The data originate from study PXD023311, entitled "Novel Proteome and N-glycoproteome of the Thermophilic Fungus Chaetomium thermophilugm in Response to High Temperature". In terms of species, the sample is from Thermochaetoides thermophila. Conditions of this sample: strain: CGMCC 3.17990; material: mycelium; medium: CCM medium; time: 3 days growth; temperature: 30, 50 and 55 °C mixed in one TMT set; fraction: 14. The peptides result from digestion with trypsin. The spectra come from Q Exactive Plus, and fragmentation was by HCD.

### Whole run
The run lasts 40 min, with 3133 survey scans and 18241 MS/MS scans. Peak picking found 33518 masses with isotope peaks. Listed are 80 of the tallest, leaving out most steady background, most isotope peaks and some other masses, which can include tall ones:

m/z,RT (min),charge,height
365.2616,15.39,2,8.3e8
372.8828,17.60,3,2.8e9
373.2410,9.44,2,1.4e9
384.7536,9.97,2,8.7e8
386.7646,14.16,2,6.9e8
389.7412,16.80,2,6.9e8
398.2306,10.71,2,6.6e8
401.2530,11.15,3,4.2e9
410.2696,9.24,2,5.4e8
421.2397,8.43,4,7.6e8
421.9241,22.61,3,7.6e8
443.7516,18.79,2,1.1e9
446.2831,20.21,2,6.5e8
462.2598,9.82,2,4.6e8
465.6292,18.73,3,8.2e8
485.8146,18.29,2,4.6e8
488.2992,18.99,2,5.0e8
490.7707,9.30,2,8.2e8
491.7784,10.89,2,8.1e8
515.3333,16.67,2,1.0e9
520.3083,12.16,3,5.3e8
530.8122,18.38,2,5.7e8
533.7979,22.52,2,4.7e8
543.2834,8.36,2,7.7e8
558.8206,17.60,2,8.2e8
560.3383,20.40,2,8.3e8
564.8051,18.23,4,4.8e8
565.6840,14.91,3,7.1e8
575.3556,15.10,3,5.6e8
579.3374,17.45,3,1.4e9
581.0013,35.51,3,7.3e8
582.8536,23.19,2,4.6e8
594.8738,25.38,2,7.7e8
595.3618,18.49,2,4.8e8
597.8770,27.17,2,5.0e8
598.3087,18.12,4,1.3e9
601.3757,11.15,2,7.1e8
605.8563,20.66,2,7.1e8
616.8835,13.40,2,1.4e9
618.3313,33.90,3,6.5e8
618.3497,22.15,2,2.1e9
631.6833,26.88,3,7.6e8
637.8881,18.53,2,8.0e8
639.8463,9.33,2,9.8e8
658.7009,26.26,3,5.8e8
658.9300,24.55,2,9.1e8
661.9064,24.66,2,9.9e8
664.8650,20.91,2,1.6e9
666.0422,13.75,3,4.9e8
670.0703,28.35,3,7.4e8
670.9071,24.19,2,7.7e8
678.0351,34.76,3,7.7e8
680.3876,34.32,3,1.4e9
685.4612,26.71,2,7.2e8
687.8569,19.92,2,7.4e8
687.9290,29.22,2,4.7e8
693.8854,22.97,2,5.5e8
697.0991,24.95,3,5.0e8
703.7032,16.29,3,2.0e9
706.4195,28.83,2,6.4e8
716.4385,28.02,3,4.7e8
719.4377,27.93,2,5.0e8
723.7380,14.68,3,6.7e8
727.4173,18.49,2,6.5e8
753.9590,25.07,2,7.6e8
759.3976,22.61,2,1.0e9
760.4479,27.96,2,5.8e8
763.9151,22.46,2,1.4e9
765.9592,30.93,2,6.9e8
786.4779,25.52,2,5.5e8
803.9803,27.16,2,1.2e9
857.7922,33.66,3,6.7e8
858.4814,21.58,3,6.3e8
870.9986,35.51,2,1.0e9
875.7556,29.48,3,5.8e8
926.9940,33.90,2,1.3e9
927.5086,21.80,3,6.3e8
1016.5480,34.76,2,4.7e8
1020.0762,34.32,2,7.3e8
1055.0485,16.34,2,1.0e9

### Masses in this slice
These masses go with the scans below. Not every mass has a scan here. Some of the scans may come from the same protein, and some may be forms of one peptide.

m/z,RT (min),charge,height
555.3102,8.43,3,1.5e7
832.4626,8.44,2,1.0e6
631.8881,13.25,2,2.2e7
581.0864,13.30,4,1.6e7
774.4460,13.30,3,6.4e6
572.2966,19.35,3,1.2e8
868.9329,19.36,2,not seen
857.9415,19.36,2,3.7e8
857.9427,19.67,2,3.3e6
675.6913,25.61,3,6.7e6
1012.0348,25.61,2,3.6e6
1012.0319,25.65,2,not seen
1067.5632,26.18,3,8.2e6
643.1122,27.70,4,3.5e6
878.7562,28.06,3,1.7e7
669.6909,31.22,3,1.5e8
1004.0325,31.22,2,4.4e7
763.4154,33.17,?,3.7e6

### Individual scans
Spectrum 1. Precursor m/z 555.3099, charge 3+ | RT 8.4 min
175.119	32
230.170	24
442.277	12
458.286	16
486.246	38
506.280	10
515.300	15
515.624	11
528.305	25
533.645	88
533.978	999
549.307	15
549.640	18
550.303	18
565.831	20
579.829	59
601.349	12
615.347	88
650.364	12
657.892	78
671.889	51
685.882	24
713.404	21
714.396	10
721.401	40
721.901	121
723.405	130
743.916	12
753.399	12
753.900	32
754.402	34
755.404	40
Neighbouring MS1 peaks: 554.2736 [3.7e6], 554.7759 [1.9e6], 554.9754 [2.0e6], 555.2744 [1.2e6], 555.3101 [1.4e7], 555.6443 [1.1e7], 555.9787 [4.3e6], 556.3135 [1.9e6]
Peptide matches:
1) (tmt)-AQK(tmt)ENEAIM(ox)R - probable, 90%
Protein: Ran-specific GTPase-activating protein 1-like protein (CTHT_0026550, G0S6K6, Chaetomium thermophilum)
Fragment matches:
533.978: precursor-CH4SO^3+
615.347: b7^2+
579.829: b6^2+
671.889: b8^2+
175.119: y1
230.170: whole tag
549.640: precursor-NH3^3+
458.286: b4^2+
549.307: precursor-H2O^3+
442.277: y4-CH4SO
506.280: y4

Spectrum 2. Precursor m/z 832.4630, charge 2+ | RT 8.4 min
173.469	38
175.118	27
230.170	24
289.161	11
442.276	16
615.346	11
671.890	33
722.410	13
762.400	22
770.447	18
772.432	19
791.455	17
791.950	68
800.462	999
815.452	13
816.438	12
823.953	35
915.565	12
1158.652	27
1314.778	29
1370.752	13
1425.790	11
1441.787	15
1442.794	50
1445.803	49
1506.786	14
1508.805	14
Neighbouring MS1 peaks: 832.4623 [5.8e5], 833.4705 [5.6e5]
The same neutral mass as scan 1, in a different charge state and at about the same time. Recurring here: scan 1's b7^2+, b8^2+ and y1.
Peptide matches:
1) (tmt)-AQK(tmt)ENEAIM(ox)R - probable, 90%
Protein: Ran-specific GTPase-activating protein 1-like protein (CTHT_0026550, G0S6K6, Chaetomium thermophilum)
Fragment matches:
800.462: precursor-CH4SO^2+
823.953: precursor-NH3^2+
671.890: b8^2+
175.118: y1
1158.652: b6
230.170: whole tag
442.276: y4-CH4SO
915.565: b4
615.346: b7^2+

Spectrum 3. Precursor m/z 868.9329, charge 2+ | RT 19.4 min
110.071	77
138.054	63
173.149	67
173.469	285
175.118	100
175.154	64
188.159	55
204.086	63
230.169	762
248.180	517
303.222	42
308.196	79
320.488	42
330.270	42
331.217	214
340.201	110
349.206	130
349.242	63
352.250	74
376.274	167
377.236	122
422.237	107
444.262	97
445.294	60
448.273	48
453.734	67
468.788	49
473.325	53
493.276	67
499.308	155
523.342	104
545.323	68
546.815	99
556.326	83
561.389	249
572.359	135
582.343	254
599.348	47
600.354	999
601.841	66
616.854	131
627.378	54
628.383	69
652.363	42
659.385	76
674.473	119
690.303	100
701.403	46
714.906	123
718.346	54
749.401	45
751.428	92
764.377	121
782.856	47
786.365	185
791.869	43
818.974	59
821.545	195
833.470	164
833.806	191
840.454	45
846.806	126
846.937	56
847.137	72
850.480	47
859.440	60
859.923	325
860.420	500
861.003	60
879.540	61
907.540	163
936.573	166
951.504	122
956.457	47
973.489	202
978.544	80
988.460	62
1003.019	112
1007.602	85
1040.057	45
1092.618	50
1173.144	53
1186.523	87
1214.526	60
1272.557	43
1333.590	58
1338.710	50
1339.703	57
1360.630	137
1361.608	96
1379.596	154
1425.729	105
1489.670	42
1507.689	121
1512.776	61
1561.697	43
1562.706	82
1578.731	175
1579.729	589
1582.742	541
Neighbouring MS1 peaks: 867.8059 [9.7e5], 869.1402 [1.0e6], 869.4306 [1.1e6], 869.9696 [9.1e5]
Peptide matches:
1) (tmt)-FANSDNANEFK(tmt) + a sodium ion in place of a proton (+21.982 Da) (site open) - favoured, 65%
2) anything else - outside chance, 35%
Protein: Ran-specific GTPase-activating protein 1-like protein (CTHT_0026550, G0S6K6, Chaetomium thermophilum), if the peptide is right
Fragment matches:
230.169: whole tag
860.420: precursor-NH3^2+
859.923: precursor-H2O^2+
973.489: y6
376.274: y1
1360.630: y10
377.236: b1
764.377: b5
523.342: y2
1361.608: b10
1186.523: a9
349.242: a1
1214.526: b9
859.440: y5
1333.590: a10
448.273: b2
956.457: y6-NH3
1272.557: y9-NH3

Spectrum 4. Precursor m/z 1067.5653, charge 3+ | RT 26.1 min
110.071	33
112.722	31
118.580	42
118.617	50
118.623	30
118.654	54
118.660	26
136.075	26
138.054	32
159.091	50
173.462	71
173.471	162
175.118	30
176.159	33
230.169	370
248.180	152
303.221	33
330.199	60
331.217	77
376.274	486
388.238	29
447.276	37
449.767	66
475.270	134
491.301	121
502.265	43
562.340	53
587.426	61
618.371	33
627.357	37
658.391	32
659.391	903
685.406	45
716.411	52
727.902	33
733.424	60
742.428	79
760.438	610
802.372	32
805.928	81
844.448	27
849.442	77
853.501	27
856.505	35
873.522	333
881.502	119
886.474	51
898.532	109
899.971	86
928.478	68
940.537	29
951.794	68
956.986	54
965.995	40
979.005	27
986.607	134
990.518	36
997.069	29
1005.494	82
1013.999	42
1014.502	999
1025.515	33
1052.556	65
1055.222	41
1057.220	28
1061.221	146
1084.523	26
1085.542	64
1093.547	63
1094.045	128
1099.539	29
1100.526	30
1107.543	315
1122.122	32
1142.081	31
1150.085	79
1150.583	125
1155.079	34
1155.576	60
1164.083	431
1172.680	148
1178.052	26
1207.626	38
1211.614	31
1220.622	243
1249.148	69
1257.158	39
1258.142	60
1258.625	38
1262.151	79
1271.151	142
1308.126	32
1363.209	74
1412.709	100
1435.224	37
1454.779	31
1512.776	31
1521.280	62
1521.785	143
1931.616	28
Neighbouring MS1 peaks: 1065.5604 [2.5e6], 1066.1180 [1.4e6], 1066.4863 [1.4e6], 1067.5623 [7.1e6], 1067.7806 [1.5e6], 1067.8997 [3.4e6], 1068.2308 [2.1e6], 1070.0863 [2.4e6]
Peptide matches:
1) (tmt)-TGSPLGRPPTMSAQSTGGDWLITPADK(tmt) isolated at M+1 - secure, 99%
Protein: Putative calcium ion binding protein (CTHT_0015240, G0S1Y0, Chaetomium thermophilum)
Fragment matches:
1014.502: b19^2+
659.391: y4
760.438: y5
376.274: y1
1164.083: b21^2+
230.169: whole tag
873.522: y6
1107.543: b20^2+
1220.622: b22^2+
1172.680: y8
1061.221: precursor-H2O^3+
1271.151: b23^2+
986.607: y7
475.270: b3
1094.045: y19-H2O^2+
491.301: y2
881.502: b7-NH3
898.532: b7
1412.709: b26^2+
899.971: b16^2+
1005.494: b19-H2O^2+
805.928: b14^2+
742.428: b6
1262.151: b23-H2O^2+
331.217: b1
849.442: b15^2+
1363.209: y24^2+
928.478: b17^2+
449.767: b7^2+
330.199: y4^2+
1155.576: b21-NH3^2+
1258.142: y22^2+
956.986: b18^2+
562.340: y3
159.091: imm W
685.406: b5
1435.224: y26^2+
447.276: a3
1155.079: b21-H2O^2+
618.371: PLGRPP internal
303.221: a1
1211.614: b22-H2O^2+
388.238: b2

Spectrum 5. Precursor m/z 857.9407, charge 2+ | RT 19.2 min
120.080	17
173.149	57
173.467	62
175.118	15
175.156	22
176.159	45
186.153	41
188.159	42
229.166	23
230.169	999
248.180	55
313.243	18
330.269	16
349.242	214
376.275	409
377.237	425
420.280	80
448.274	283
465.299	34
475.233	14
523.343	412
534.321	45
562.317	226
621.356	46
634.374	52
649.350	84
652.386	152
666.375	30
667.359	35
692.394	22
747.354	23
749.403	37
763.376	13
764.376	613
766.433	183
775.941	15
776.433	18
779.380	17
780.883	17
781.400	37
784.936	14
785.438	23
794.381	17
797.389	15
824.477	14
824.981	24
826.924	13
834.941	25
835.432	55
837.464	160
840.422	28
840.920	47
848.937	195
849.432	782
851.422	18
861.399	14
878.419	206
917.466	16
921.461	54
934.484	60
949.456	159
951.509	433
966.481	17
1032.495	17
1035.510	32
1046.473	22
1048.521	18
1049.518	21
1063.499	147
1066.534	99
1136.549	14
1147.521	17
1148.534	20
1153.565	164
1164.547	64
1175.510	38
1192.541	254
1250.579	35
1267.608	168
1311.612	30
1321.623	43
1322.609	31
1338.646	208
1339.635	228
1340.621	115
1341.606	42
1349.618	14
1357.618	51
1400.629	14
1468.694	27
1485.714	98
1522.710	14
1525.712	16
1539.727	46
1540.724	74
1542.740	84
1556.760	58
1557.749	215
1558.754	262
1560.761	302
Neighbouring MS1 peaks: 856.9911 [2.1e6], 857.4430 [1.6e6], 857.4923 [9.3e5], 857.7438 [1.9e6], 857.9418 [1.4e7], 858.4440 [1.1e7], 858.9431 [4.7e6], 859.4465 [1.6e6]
Peptide matches:
1) (tmt)-FANSDNANEFK(tmt) - secure, 99%
Protein: Ran-specific GTPase-activating protein 1-like protein (CTHT_0026550, G0S6K6, Chaetomium thermophilum)
Fragment matches:
230.169: whole tag
849.432: precursor-NH3^2+
764.376: b5
951.509: y6
377.237: b1
523.343: y2
376.275: y1
448.274: b2
1192.541: b9
562.317: b3
349.242: a1
1338.646: y10
878.419: b6
848.937: precursor-H2O^2+
766.433: y4
1267.608: y9
1153.565: y8
837.464: y5
949.456: b7
652.386: y3
1063.499: b8
1066.534: y7
649.350: b4
420.280: a2
1164.547: a9
934.484: y6-NH3
921.461: a7
634.374: y3-H2O
621.356: a4
534.321: a3
1175.510: b9-NH3
749.403: y4-NH3
1250.579: y9-NH3
1035.510: a8
747.354: b5-NH3
1046.473: b8-NH3
1049.518: y7-H2O 13C
1048.521: y7-H2O
120.080: imm F
1136.549: y8-NH3
861.399: b6-NH3

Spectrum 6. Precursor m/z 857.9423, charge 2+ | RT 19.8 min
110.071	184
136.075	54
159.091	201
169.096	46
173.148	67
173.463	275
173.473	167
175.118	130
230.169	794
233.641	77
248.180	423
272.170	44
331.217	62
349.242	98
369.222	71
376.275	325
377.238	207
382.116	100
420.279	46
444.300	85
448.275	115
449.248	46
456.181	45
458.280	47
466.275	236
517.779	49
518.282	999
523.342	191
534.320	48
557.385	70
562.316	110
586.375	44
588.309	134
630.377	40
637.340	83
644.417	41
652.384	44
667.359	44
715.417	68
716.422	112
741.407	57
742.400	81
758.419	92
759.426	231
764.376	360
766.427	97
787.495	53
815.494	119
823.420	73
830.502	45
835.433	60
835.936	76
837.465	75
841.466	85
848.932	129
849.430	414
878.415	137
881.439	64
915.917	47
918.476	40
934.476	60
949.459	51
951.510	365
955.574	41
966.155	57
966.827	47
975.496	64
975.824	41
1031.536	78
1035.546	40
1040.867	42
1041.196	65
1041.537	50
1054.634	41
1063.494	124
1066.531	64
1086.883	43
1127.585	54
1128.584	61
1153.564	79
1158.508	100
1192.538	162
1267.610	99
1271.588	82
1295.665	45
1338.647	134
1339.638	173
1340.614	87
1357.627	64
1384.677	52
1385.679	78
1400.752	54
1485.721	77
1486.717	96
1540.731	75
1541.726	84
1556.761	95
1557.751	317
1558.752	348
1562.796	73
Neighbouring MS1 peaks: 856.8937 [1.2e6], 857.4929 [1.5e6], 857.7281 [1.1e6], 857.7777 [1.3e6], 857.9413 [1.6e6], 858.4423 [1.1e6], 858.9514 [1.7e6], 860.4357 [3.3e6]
The same precursor as scan 5. Recurring here: scan 5's y3, y4, y5, y6, y7, y8, y9 and y10.
Peptide matches:
1) (tmt)-FANSDNANEFK(tmt) - secure, 99%
Protein: Ran-specific GTPase-activating protein 1-like protein (CTHT_0026550, G0S6K6, Chaetomium thermophilum)
Fragment matches:
230.169: whole tag
849.430: precursor-NH3^2+
951.510: y6
764.376: b5
376.275: y1
377.238: b1
523.342: y2
1192.538: b9
878.415: b6
1338.647: y10
848.932: precursor-H2O^2+
1063.494: b8
448.275: b2
562.316: b3
1267.610: y9
349.242: a1
766.427: y4
1153.564: y8
837.465: y5
1066.531: y7
934.476: y6-NH3
949.459: b7
534.320: a3
420.279: a2
652.384: y3

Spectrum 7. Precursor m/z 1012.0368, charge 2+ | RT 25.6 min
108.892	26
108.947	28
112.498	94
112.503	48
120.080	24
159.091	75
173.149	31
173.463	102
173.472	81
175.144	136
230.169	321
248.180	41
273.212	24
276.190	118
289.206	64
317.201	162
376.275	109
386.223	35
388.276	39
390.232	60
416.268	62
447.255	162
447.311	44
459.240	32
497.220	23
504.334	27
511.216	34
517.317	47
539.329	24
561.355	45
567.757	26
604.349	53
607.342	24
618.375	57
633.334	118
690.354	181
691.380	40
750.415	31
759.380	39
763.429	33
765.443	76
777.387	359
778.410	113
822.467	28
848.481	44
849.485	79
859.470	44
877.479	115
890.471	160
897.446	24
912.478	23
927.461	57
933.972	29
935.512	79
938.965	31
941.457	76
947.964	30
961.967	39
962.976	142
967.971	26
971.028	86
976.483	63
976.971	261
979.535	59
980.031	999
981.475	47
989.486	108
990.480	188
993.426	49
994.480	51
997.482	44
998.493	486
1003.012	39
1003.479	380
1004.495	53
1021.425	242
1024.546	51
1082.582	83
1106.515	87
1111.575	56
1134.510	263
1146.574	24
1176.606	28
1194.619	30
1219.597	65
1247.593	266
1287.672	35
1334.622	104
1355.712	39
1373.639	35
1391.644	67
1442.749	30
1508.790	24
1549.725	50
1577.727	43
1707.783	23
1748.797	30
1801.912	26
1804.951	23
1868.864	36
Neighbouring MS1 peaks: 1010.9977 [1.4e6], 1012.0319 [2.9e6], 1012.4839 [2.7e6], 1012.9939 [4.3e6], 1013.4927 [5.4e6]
Peptide matches:
1) (tmt)-SVTSSSVFSM(ox)FGGGAK(tmt) - probable, 90%
Protein: Ran-specific GTPase-activating protein 1-like protein (CTHT_0026550, G0S6K6, Chaetomium thermophilum)
Fragment matches:
980.031: precursor-CH4SO^2+
230.169: whole tag
317.201: b1
877.479: b7
778.410: b6
376.275: y1
1082.582: y9-CH4SO
935.512: y8-CH4SO
849.485: a7
765.443: y6
289.206: a1
416.268: b2
618.375: y5
1111.575: b9
604.349: b4
1024.546: b8
517.317: b3
561.355: y4
859.470: b7-H2O
447.311: y2
848.481: y7-CH4SO
691.380: b5
388.276: a2
1355.712: y12-CH4SO
750.415: a6
1442.749: y13-CH4SO
1194.619: b10-CH4SO
504.334: y3
1146.574: y9
120.080: imm F
912.478: y7

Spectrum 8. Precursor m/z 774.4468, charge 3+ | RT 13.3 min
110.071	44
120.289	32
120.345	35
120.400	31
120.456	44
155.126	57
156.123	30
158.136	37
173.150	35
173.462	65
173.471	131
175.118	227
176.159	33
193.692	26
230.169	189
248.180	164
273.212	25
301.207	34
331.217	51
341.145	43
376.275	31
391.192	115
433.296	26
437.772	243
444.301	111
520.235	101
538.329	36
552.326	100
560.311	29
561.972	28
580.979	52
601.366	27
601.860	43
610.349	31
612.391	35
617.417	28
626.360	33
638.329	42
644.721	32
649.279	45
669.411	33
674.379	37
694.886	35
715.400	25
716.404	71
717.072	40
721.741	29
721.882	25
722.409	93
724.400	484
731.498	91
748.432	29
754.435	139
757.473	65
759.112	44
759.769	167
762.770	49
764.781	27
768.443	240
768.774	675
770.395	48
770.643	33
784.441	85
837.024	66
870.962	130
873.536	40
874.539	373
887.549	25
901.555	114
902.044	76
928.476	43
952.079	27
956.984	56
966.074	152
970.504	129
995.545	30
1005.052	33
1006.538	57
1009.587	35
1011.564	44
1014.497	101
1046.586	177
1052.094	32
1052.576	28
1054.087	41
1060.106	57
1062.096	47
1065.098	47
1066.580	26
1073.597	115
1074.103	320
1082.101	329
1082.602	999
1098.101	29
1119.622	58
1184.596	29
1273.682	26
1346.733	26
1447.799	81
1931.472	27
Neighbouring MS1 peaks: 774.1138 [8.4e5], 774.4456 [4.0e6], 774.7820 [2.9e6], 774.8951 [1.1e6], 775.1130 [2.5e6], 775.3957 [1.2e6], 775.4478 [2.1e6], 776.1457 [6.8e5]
Peptide matches:
1) (tmt)-AK(tmt)TDTQVLK(tmt)EESER - secure, 99%
Protein: Uncharacterized protein (CTHT_0009570, G0S0C9, Chaetomium thermophilum)
Fragment matches:
768.774: precursor-NH3^3+
724.400: y10^2+
874.539: b4
1074.103: b13^2+
437.772: b4^2+
768.443: precursor-H2O^3+
175.118: y1
230.169: whole tag
966.074: b11^2+
391.192: y3
901.555: b10^2+
520.235: y4
552.326: b6^2+
1447.799: y10
837.024: b9^2+
1119.622: y7
1006.538: y6
1065.098: b13-H2O^2+
649.279: y5
601.860: b7^2+
674.379: y13^3+
1009.587: b12^2+
301.207: b1
560.311: y7^2+
1346.733: y9
273.212: a1
715.400: y10-H2O^2+

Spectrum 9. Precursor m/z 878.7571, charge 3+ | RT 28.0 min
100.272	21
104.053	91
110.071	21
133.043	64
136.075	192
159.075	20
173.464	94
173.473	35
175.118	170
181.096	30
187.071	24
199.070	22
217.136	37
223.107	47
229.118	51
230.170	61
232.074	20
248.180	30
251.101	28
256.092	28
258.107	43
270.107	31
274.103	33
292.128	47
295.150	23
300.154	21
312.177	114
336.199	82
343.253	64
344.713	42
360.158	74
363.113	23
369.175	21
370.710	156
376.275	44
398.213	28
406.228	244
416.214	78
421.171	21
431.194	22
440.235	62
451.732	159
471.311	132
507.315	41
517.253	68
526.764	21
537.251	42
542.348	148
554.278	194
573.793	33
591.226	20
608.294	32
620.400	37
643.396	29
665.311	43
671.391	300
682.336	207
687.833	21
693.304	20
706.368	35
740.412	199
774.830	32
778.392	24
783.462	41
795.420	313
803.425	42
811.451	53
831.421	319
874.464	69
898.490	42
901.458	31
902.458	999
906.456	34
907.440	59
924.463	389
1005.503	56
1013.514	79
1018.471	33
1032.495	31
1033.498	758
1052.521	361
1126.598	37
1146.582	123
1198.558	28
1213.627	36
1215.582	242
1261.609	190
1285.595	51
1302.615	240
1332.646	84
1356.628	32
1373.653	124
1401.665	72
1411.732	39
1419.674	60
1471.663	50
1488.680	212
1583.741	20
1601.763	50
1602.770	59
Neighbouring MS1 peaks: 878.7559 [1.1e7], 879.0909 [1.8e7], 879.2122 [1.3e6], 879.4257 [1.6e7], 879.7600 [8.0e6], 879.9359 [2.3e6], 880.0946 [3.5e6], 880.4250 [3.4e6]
Peptide matches:
1) (tmt)-LQAEC(cam)AMIDASYQELQNQHR - secure, 99%
Protein: Putative calcium ion binding protein (CTHT_0015240, G0S1Y0, Chaetomium thermophilum)
Fragment matches:
902.458: b6
1033.498: b7
924.463: y7
1052.521: y8
831.421: b5
795.420: y6
671.391: b4
1215.582: y9
1302.615: y10
1488.680: y12
682.336: y5
554.278: y4
136.075: imm Y
1261.609: b9
175.118: y1
542.348: b3
471.311: b2
1373.653: y11
1146.582: b8
312.177: y2
104.053: imm M
1332.646: b10
360.158: MID internal
1401.665: b11-H2O
874.464: a6
343.253: b1
133.043: imm C(cam)
440.235: y3
230.170: whole tag
1419.674: b11
907.440: y7-NH3
1602.770: y13 13C
1005.503: a7
1285.595: y10-NH3
229.118: ID internal
1601.763: y13
1471.663: y12-NH3
292.128: YQ internal
223.107: SY-CO internal
258.107: QE internal
665.311: y5-NH3
537.251: y4-NH3
803.425: a5
906.456: y7-H2O
274.103: DAS internal
608.294: y9^2+
1356.628: y11-NH3
643.396: a4
1198.558: y9-NH3
251.101: SY internal
398.213: y6^2+
256.092: DAS-H2O internal
187.071: DA internal
778.392: y6-NH3
295.150: y2-NH3
363.113: C(cam)AM internal
431.194: AMID internal
300.154: IDA internal
110.071: imm H
526.764: y8^2+
421.171: YQE internal
159.075: AS internal
232.074: C(cam)A internal
1583.741: y13-H2O

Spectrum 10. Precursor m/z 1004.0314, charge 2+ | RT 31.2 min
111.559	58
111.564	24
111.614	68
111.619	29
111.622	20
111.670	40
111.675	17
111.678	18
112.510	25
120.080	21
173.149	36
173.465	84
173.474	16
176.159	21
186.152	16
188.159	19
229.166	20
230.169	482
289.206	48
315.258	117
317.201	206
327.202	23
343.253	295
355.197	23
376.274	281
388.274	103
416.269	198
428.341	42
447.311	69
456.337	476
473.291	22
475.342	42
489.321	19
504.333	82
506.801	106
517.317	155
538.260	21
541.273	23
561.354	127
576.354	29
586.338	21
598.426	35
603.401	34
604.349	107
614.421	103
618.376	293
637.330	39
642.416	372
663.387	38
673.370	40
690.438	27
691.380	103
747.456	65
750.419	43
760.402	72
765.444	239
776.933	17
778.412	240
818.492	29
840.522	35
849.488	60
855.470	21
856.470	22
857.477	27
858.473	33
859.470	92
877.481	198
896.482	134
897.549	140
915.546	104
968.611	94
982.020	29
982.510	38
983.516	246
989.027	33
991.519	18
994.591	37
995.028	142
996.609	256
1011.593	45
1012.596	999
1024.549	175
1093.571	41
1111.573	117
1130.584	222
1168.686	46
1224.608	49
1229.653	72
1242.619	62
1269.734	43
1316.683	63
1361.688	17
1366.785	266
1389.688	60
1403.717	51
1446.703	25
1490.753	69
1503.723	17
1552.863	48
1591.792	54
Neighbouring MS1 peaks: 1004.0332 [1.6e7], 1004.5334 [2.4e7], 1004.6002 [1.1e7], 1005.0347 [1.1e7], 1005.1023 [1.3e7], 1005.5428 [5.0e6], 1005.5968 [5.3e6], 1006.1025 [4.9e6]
Compared with scan 7, the neutral mass is about 16.01 Da lighter. The peaks in common include scan 7's b8, b9, y1, y2, y3, y4, y5 and y6. Moved by the same mass: that scan's y7 to 896.482, y9 to 1130.584.
Peptide matches:
1) (tmt)-SVTSSSVFSMFGGGAK(tmt) - secure, 99%
Protein: Ran-specific GTPase-activating protein 1-like protein (CTHT_0026550, G0S6K6, Chaetomium thermophilum)
Fragment matches:
230.169: whole tag
618.376: y5
376.274: y1
983.516: y8
778.412: b6
765.444: y6
1130.584: y9
317.201: b1
416.269: b2
877.481: b7
1024.549: b8
517.317: b3
995.028: precursor-H2O^2+
896.482: y7
561.354: y4
1111.573: b9
604.349: b4
388.274: a2
691.380: b5
859.470: b7-H2O
504.333: y3
760.402: b6-H2O
1229.653: y10
1490.753: y13
447.311: y2
1316.683: y11
1242.619: b10
1389.688: b11
849.488: a7
1591.792: y14
1403.717: y12
1224.608: b10-H2O
289.206: a1
750.419: a6
1093.571: b9-H2O
673.370: b5-H2O
663.387: a5
576.354: a4
1446.703: b12
120.080: imm F
586.338: b4-H2O
489.321: a3
1361.688: a11
1503.723: b13
Probably mixed in: (tmt)-IIWPTGVPPAGSQVK(tmt) (2+), giving b2 456.337, y2 475.342, y3 603.401, b3 642.416, y4 690.438, y5 747.456, y6 818.492, b5 840.522, y7 915.546, b7 996.609, y8 1012.596, y10 1168.686, y11 1269.734, y12 1366.785, y13 1552.863

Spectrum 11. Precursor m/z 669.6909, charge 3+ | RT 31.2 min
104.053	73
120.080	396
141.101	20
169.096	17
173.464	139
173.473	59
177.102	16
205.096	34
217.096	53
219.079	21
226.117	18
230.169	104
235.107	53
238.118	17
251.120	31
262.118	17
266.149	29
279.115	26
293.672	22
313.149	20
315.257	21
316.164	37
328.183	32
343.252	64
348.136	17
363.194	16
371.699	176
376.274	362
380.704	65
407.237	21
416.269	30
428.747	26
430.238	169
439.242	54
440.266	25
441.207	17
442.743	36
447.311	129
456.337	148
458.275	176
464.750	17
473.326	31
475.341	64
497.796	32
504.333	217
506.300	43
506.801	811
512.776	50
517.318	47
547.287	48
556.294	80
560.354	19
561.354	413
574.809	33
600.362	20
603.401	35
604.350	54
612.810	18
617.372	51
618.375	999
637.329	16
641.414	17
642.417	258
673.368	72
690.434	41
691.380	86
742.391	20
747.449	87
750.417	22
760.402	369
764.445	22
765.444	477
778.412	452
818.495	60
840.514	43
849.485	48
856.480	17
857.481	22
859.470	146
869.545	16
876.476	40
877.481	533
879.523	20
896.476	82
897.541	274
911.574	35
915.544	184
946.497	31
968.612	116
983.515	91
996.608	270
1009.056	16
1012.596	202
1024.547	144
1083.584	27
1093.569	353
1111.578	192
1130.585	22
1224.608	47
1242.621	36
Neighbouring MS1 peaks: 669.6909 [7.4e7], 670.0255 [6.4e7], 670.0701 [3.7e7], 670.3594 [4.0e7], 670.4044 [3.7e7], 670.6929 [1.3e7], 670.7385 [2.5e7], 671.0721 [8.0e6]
Same neutral mass as scan 10, in a different charge state and at about the same time. Recurring here: scan 10's y2, y3, y4, y5, y6, y7, y8 and y9.
Peptide matches:
1) (tmt)-SVTSSSVFSMFGGGAK(tmt) - secure, 99%
Protein: Ran-specific GTPase-activating protein 1-like protein (CTHT_0026550, G0S6K6, Chaetomium thermophilum)
Fragment matches:
618.375: y5
877.481: b7
765.444: y6
778.412: b6
561.354: y4
120.080: imm F
760.402: b6-H2O
376.274: y1
1093.569: b9-H2O
504.333: y3
1111.578: b9
859.470: b7-H2O
1024.547: b8
447.311: y2
230.169: whole tag
983.515: y8
691.380: b5
896.476: y7
104.053: imm M
673.368: b5-H2O
604.350: b4
217.096: FS-H2O internal
235.107: FS internal
849.485: a7
1224.608: b10-H2O
517.318: b3
1242.621: b10
205.096: FG internal
251.120: MF-CO internal
416.269: b2
1083.584: a9
279.115: MF internal
750.417: a6
1130.585: y9
219.079: SM internal
262.118: FGG internal
177.102: FG-CO internal
Probably mixed in: (tmt)-IIWPTGVPPAGSQVK(tmt) (3+), giving b2 456.337, y2 475.341, y3 603.401, b3 642.417, y4 690.434, y5 747.449, y6 818.495, b5 840.514, b6 897.541, y7 915.544, b7 996.608, y8 1012.596

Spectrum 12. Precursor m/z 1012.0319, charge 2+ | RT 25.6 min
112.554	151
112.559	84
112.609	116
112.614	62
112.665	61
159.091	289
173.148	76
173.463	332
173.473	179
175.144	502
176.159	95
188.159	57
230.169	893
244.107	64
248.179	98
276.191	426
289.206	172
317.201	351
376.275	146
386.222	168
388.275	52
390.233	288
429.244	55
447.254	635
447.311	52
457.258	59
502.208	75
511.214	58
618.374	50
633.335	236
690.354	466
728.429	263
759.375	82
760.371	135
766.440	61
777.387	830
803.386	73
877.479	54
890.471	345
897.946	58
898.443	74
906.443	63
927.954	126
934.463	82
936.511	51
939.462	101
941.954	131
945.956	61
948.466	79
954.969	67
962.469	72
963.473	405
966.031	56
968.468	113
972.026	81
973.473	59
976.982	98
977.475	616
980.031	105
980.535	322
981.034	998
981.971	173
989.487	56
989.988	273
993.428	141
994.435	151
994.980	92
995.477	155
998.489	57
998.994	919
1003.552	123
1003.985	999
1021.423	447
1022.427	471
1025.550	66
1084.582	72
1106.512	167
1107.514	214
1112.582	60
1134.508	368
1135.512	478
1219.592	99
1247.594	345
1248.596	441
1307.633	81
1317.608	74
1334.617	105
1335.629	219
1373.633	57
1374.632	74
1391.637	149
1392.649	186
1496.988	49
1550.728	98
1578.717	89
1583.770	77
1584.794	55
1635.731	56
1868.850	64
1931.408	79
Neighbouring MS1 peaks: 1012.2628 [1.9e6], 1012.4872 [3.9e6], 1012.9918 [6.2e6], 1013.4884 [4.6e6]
The same precursor as scan 7 and at about the same time. The peaks in common include scan 7's b1, b7, y1, y2 and y5.
Peptide matches:
1) (tmt)-SVTSSSVFSM(ox)FGGGAK(tmt) - probable, 90%
Protein: Ran-specific GTPase-activating protein 1-like protein (CTHT_0026550, G0S6K6, Chaetomium thermophilum)
Fragment matches:
230.169: whole tag
317.201: b1
289.206: a1
376.275: y1
980.031: precursor-CH4SO^2+
877.479: b7
388.275: a2
447.311: y2
618.374: y5

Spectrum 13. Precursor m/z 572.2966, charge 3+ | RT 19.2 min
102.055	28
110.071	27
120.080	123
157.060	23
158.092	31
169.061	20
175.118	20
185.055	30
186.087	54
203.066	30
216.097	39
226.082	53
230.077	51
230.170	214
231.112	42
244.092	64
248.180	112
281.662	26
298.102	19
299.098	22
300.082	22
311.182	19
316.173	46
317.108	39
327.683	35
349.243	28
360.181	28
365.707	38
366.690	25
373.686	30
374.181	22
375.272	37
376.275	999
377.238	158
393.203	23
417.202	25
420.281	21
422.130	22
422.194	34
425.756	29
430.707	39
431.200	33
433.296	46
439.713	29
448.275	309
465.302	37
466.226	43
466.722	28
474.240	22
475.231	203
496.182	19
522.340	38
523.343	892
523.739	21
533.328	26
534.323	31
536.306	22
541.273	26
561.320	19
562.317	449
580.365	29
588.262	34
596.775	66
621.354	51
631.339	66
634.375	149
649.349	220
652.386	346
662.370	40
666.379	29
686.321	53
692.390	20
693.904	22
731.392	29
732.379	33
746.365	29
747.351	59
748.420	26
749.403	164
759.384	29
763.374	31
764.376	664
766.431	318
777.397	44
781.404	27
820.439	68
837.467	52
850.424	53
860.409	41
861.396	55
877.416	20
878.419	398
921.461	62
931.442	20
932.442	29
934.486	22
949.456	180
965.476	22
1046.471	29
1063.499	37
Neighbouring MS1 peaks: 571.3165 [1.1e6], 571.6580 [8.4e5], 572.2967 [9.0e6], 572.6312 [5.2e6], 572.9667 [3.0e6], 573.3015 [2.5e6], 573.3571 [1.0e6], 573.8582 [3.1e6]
Same neutral mass as scan 5, at another charge and at about the same time. Recurring here: that scan's b6, b7, b8, y1, y2, y3, y4 and y5.
Peptide matches:
1) (tmt)-FANSDNANEFK(tmt) - secure, 99%
Protein: Ran-specific GTPase-activating protein 1-like protein (CTHT_0026550, G0S6K6, Chaetomium thermophilum)
Fragment matches:
376.275: y1
523.343: y2
764.376: b5
562.317: b3
878.419: b6
652.386: y3
766.431: y4
448.275: b2
649.349: b4
230.170: whole tag
949.456: b7
749.403: y4-NH3
377.238: b1
634.375: y3-H2O
120.080: imm F
820.439: y5-NH3
631.339: b4-H2O
244.092: NE internal
921.461: a7
747.351: b5-NH3
861.396: b6-NH3
186.087: AN internal
850.424: a6
226.082: NE-H2O internal
837.467: y5
230.077: DN internal
621.354: a4
860.409: b6-H2O
317.108: NSD internal
216.097: NE-CO internal
1063.499: b8
158.092: AN-CO internal
534.323: a3
203.066: SD internal
185.055: SD-H2O internal
1046.471: b8-NH3
746.365: b5-H2O
349.243: a1
102.055: imm E
748.420: y4-H2O
299.098: NSD-H2O internal
934.486: y6-NH3
420.281: a2
931.442: b7-H2O

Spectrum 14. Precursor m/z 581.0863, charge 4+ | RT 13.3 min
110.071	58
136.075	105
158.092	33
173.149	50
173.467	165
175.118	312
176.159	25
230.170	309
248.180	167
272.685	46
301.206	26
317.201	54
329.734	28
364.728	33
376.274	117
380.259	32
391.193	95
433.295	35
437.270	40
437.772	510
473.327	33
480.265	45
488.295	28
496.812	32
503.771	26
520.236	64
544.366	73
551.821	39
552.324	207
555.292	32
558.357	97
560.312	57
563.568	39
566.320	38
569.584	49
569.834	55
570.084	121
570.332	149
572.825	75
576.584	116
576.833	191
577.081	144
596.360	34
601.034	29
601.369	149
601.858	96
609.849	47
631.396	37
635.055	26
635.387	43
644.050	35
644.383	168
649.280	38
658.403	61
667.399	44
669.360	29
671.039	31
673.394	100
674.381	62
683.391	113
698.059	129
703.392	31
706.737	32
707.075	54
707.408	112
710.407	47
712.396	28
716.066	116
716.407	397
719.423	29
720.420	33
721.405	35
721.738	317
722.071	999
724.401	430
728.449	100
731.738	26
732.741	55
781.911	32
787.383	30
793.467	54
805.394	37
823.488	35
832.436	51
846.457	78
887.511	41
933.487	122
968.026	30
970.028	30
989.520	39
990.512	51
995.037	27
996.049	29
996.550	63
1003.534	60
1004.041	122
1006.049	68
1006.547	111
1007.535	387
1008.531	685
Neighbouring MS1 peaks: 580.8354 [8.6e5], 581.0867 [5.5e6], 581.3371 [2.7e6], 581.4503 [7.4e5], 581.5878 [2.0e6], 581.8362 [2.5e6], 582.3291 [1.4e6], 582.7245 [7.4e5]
The same neutral mass as scan 8, in a different charge state and at about the same time. Shared peaks include scan 8's y1, y3, y4, y5, y6, y7^2+, y10^2+ and y13^3+.
Peptide matches:
1) (tmt)-AK(tmt)TDTQVLK(tmt)EESER - secure, 99%
Protein: Uncharacterized protein (CTHT_0009570, G0S0C9, Chaetomium thermophilum)
Fragment matches:
437.772: b4^2+
724.401: y10^2+
716.407: b13^3+
175.118: y1
230.170: whole tag
552.324: b6^2+
576.833: precursor-NH3^4+
644.383: b11^3+
601.369: b10^3+
577.081: precursor-NH3^4+ 13C
576.584: precursor-H2O^4+
1006.547: y6
673.394: b12^3+
558.357: b9^3+
601.858: b7^2+
391.193: y3
520.236: y4
674.381: y13^3+
658.403: b8^2+
560.312: y7^2+
832.436: y12^2+
609.849: y8^2+
989.520: y6-NH3
649.280: y5
158.092: y1-NH3
781.911: y11^2+
555.292: y12^3+
380.259: b3^2+
329.734: b2^2+
488.295: b5^2+
301.206: b1
503.771: y6^2+

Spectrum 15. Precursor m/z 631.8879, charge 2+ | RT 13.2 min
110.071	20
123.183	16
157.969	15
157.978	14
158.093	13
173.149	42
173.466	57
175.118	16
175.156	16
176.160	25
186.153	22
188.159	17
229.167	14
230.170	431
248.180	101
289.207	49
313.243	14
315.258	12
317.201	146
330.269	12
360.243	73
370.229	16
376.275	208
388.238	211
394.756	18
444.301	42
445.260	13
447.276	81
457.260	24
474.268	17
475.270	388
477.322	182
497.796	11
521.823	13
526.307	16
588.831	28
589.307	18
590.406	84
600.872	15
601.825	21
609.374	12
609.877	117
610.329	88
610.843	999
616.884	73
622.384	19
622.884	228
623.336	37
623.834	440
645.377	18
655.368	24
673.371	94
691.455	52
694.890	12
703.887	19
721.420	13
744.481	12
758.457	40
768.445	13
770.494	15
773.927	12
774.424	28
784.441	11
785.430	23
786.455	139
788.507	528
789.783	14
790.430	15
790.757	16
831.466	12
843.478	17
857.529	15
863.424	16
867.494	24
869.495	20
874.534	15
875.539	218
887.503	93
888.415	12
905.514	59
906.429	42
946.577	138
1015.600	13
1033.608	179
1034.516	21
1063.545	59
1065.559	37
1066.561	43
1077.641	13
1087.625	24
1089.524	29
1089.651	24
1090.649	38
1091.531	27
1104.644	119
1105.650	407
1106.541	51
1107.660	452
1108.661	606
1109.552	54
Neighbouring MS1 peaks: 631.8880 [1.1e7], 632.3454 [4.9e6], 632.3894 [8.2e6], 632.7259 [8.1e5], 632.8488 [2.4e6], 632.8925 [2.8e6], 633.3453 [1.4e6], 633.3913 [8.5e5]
Peptide matches:
1) (tmt)-SASPTLTK(tmt) - secure, 99%
Protein: Putative calcium ion binding protein (CTHT_0015240, G0S1Y0, Chaetomium thermophilum)
Fragment matches:
788.507: y5
230.170: whole tag
475.270: b3
622.884: precursor-H2O^2+
875.539: y6
388.238: b2
376.275: y1
477.322: y2
317.201: b1
786.455: b6
946.577: y7
673.371: b5
887.503: b7
590.406: y3
447.276: a3
360.243: a2
691.455: y4
289.207: a1
758.457: a6
457.260: b3-H2O
869.495: b7-H2O
394.756: y5^2+
645.377: a5
370.229: b2-H2O
770.494: y5-H2O
857.529: y6-H2O
768.445: b6-H2O

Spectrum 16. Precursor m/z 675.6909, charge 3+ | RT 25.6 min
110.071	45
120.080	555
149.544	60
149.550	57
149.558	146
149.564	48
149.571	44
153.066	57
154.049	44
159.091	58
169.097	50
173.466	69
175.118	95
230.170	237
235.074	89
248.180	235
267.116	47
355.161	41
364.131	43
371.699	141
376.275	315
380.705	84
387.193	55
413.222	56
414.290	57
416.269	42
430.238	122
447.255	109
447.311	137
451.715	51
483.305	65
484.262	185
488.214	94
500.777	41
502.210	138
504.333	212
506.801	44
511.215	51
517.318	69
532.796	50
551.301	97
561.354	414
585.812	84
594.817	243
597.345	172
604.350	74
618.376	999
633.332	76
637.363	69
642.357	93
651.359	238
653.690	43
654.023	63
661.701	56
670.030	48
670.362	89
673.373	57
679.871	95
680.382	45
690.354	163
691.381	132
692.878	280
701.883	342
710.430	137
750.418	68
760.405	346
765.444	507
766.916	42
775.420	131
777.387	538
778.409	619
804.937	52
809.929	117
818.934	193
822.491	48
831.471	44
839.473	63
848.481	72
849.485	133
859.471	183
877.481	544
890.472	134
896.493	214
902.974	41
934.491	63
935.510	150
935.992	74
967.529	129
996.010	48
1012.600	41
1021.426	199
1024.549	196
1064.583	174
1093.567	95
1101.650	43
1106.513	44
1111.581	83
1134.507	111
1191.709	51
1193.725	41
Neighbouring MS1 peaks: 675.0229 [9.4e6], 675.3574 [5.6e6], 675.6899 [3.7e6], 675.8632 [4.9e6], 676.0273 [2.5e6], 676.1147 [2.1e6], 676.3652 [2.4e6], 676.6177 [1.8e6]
Peptide matches:
1) (tmt)-SVTSSSVFSM(ox)FGGGAK(tmt) isolated at M+2 - secure, 99%
Protein: Ran-specific GTPase-activating protein 1-like protein (CTHT_0026550, G0S6K6, Chaetomium thermophilum)
Fragment matches:
618.376: y5
778.409: b6
120.080: imm F
877.481: b7
765.444: y6
561.354: y4
760.405: b6-H2O
376.275: y1
230.170: whole tag
504.333: y3
1024.549: b8
859.471: b7-H2O
935.510: y8-CH4SO
447.311: y2
849.485: a7
691.381: b5
1093.567: b9-H2O
235.074: SM(ox) internal
1111.581: b9
604.350: b4
848.481: y7-CH4SO
517.318: b3
750.418: a6
654.023: precursor-CH4SO^3+ 13C
673.373: b5-H2O
653.690: precursor-CH4SO^3+
416.269: b2

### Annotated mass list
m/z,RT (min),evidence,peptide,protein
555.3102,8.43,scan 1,(tmt)-AQK(tmt)ENEAIM(ox)R,Ran-specific GTPase-activating protein 1-like protein (G0S6K6)
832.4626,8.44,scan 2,(tmt)-AQK(tmt)ENEAIM(ox)R,Ran-specific GTPase-activating protein 1-like protein (G0S6K6)
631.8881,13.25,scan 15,(tmt)-SASPTLTK(tmt),Putative calcium ion binding protein (G0S1Y0)
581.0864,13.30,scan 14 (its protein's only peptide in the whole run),(tmt)-AK(tmt)TDTQVLK(tmt)EESER,Uncharacterized protein (G0S0C9) (rests on one peptide)
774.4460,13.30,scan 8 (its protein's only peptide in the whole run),(tmt)-AK(tmt)TDTQVLK(tmt)EESER,Uncharacterized protein (G0S0C9) (rests on one peptide)
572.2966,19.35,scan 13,(tmt)-FANSDNANEFK(tmt),Ran-specific GTPase-activating protein 1-like protein (G0S6K6)
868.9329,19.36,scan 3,"(tmt)-FANSDNANEFK(tmt) plus a sodium ion in place of a proton (+21.982 Da), site not determined (uncertain)","Ran-specific GTPase-activating protein 1-like protein (G0S6K6), if the peptide is right"
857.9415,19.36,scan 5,(tmt)-FANSDNANEFK(tmt),Ran-specific GTPase-activating protein 1-like protein (G0S6K6)
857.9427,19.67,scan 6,(tmt)-FANSDNANEFK(tmt),Ran-specific GTPase-activating protein 1-like protein (G0S6K6)
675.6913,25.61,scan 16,(tmt)-SVTSSSVFSM(ox)FGGGAK(tmt) isolated at M+2,Ran-specific GTPase-activating protein 1-like protein (G0S6K6)
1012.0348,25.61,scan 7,(tmt)-SVTSSSVFSM(ox)FGGGAK(tmt),Ran-specific GTPase-activating protein 1-like protein (G0S6K6)
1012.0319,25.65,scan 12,(tmt)-SVTSSSVFSM(ox)FGGGAK(tmt),Ran-specific GTPase-activating protein 1-like protein (G0S6K6)
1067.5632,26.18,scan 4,(tmt)-TGSPLGRPPTMSAQSTGGDWLITPADK(tmt) isolated at M+1,Putative calcium ion binding protein (G0S1Y0)
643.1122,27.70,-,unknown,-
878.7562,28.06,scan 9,(tmt)-LQAEC(cam)AMIDASYQELQNQHR,Putative calcium ion binding protein (G0S1Y0)
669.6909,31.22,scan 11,(tmt)-SVTSSSVFSMFGGGAK(tmt),Ran-specific GTPase-activating protein 1-like protein (G0S6K6)
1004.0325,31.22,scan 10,(tmt)-SVTSSSVFSMFGGGAK(tmt),Ran-specific GTPase-activating protein 1-like protein (G0S6K6)
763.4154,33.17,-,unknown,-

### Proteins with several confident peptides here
- Scans 1, 2, 5, 6, 7, 10, 11, 12, 13 and 16: 3 peptides of Ran-specific GTPase-activating protein 1-like protein (CTHT_0026550, G0S6K6, Chaetomium thermophilum). These scans cover residues 15-30, 193-203 and 209-218 of its 240 residues. Scan 3 may belong here too.
- Scans 4, 9 and 15: 3 peptides of Putative calcium ion binding protein (CTHT_0015240, G0S1Y0, Chaetomium thermophilum). These scans cover residues 270-296, 596-615 and 967-974 of its 1274 residues.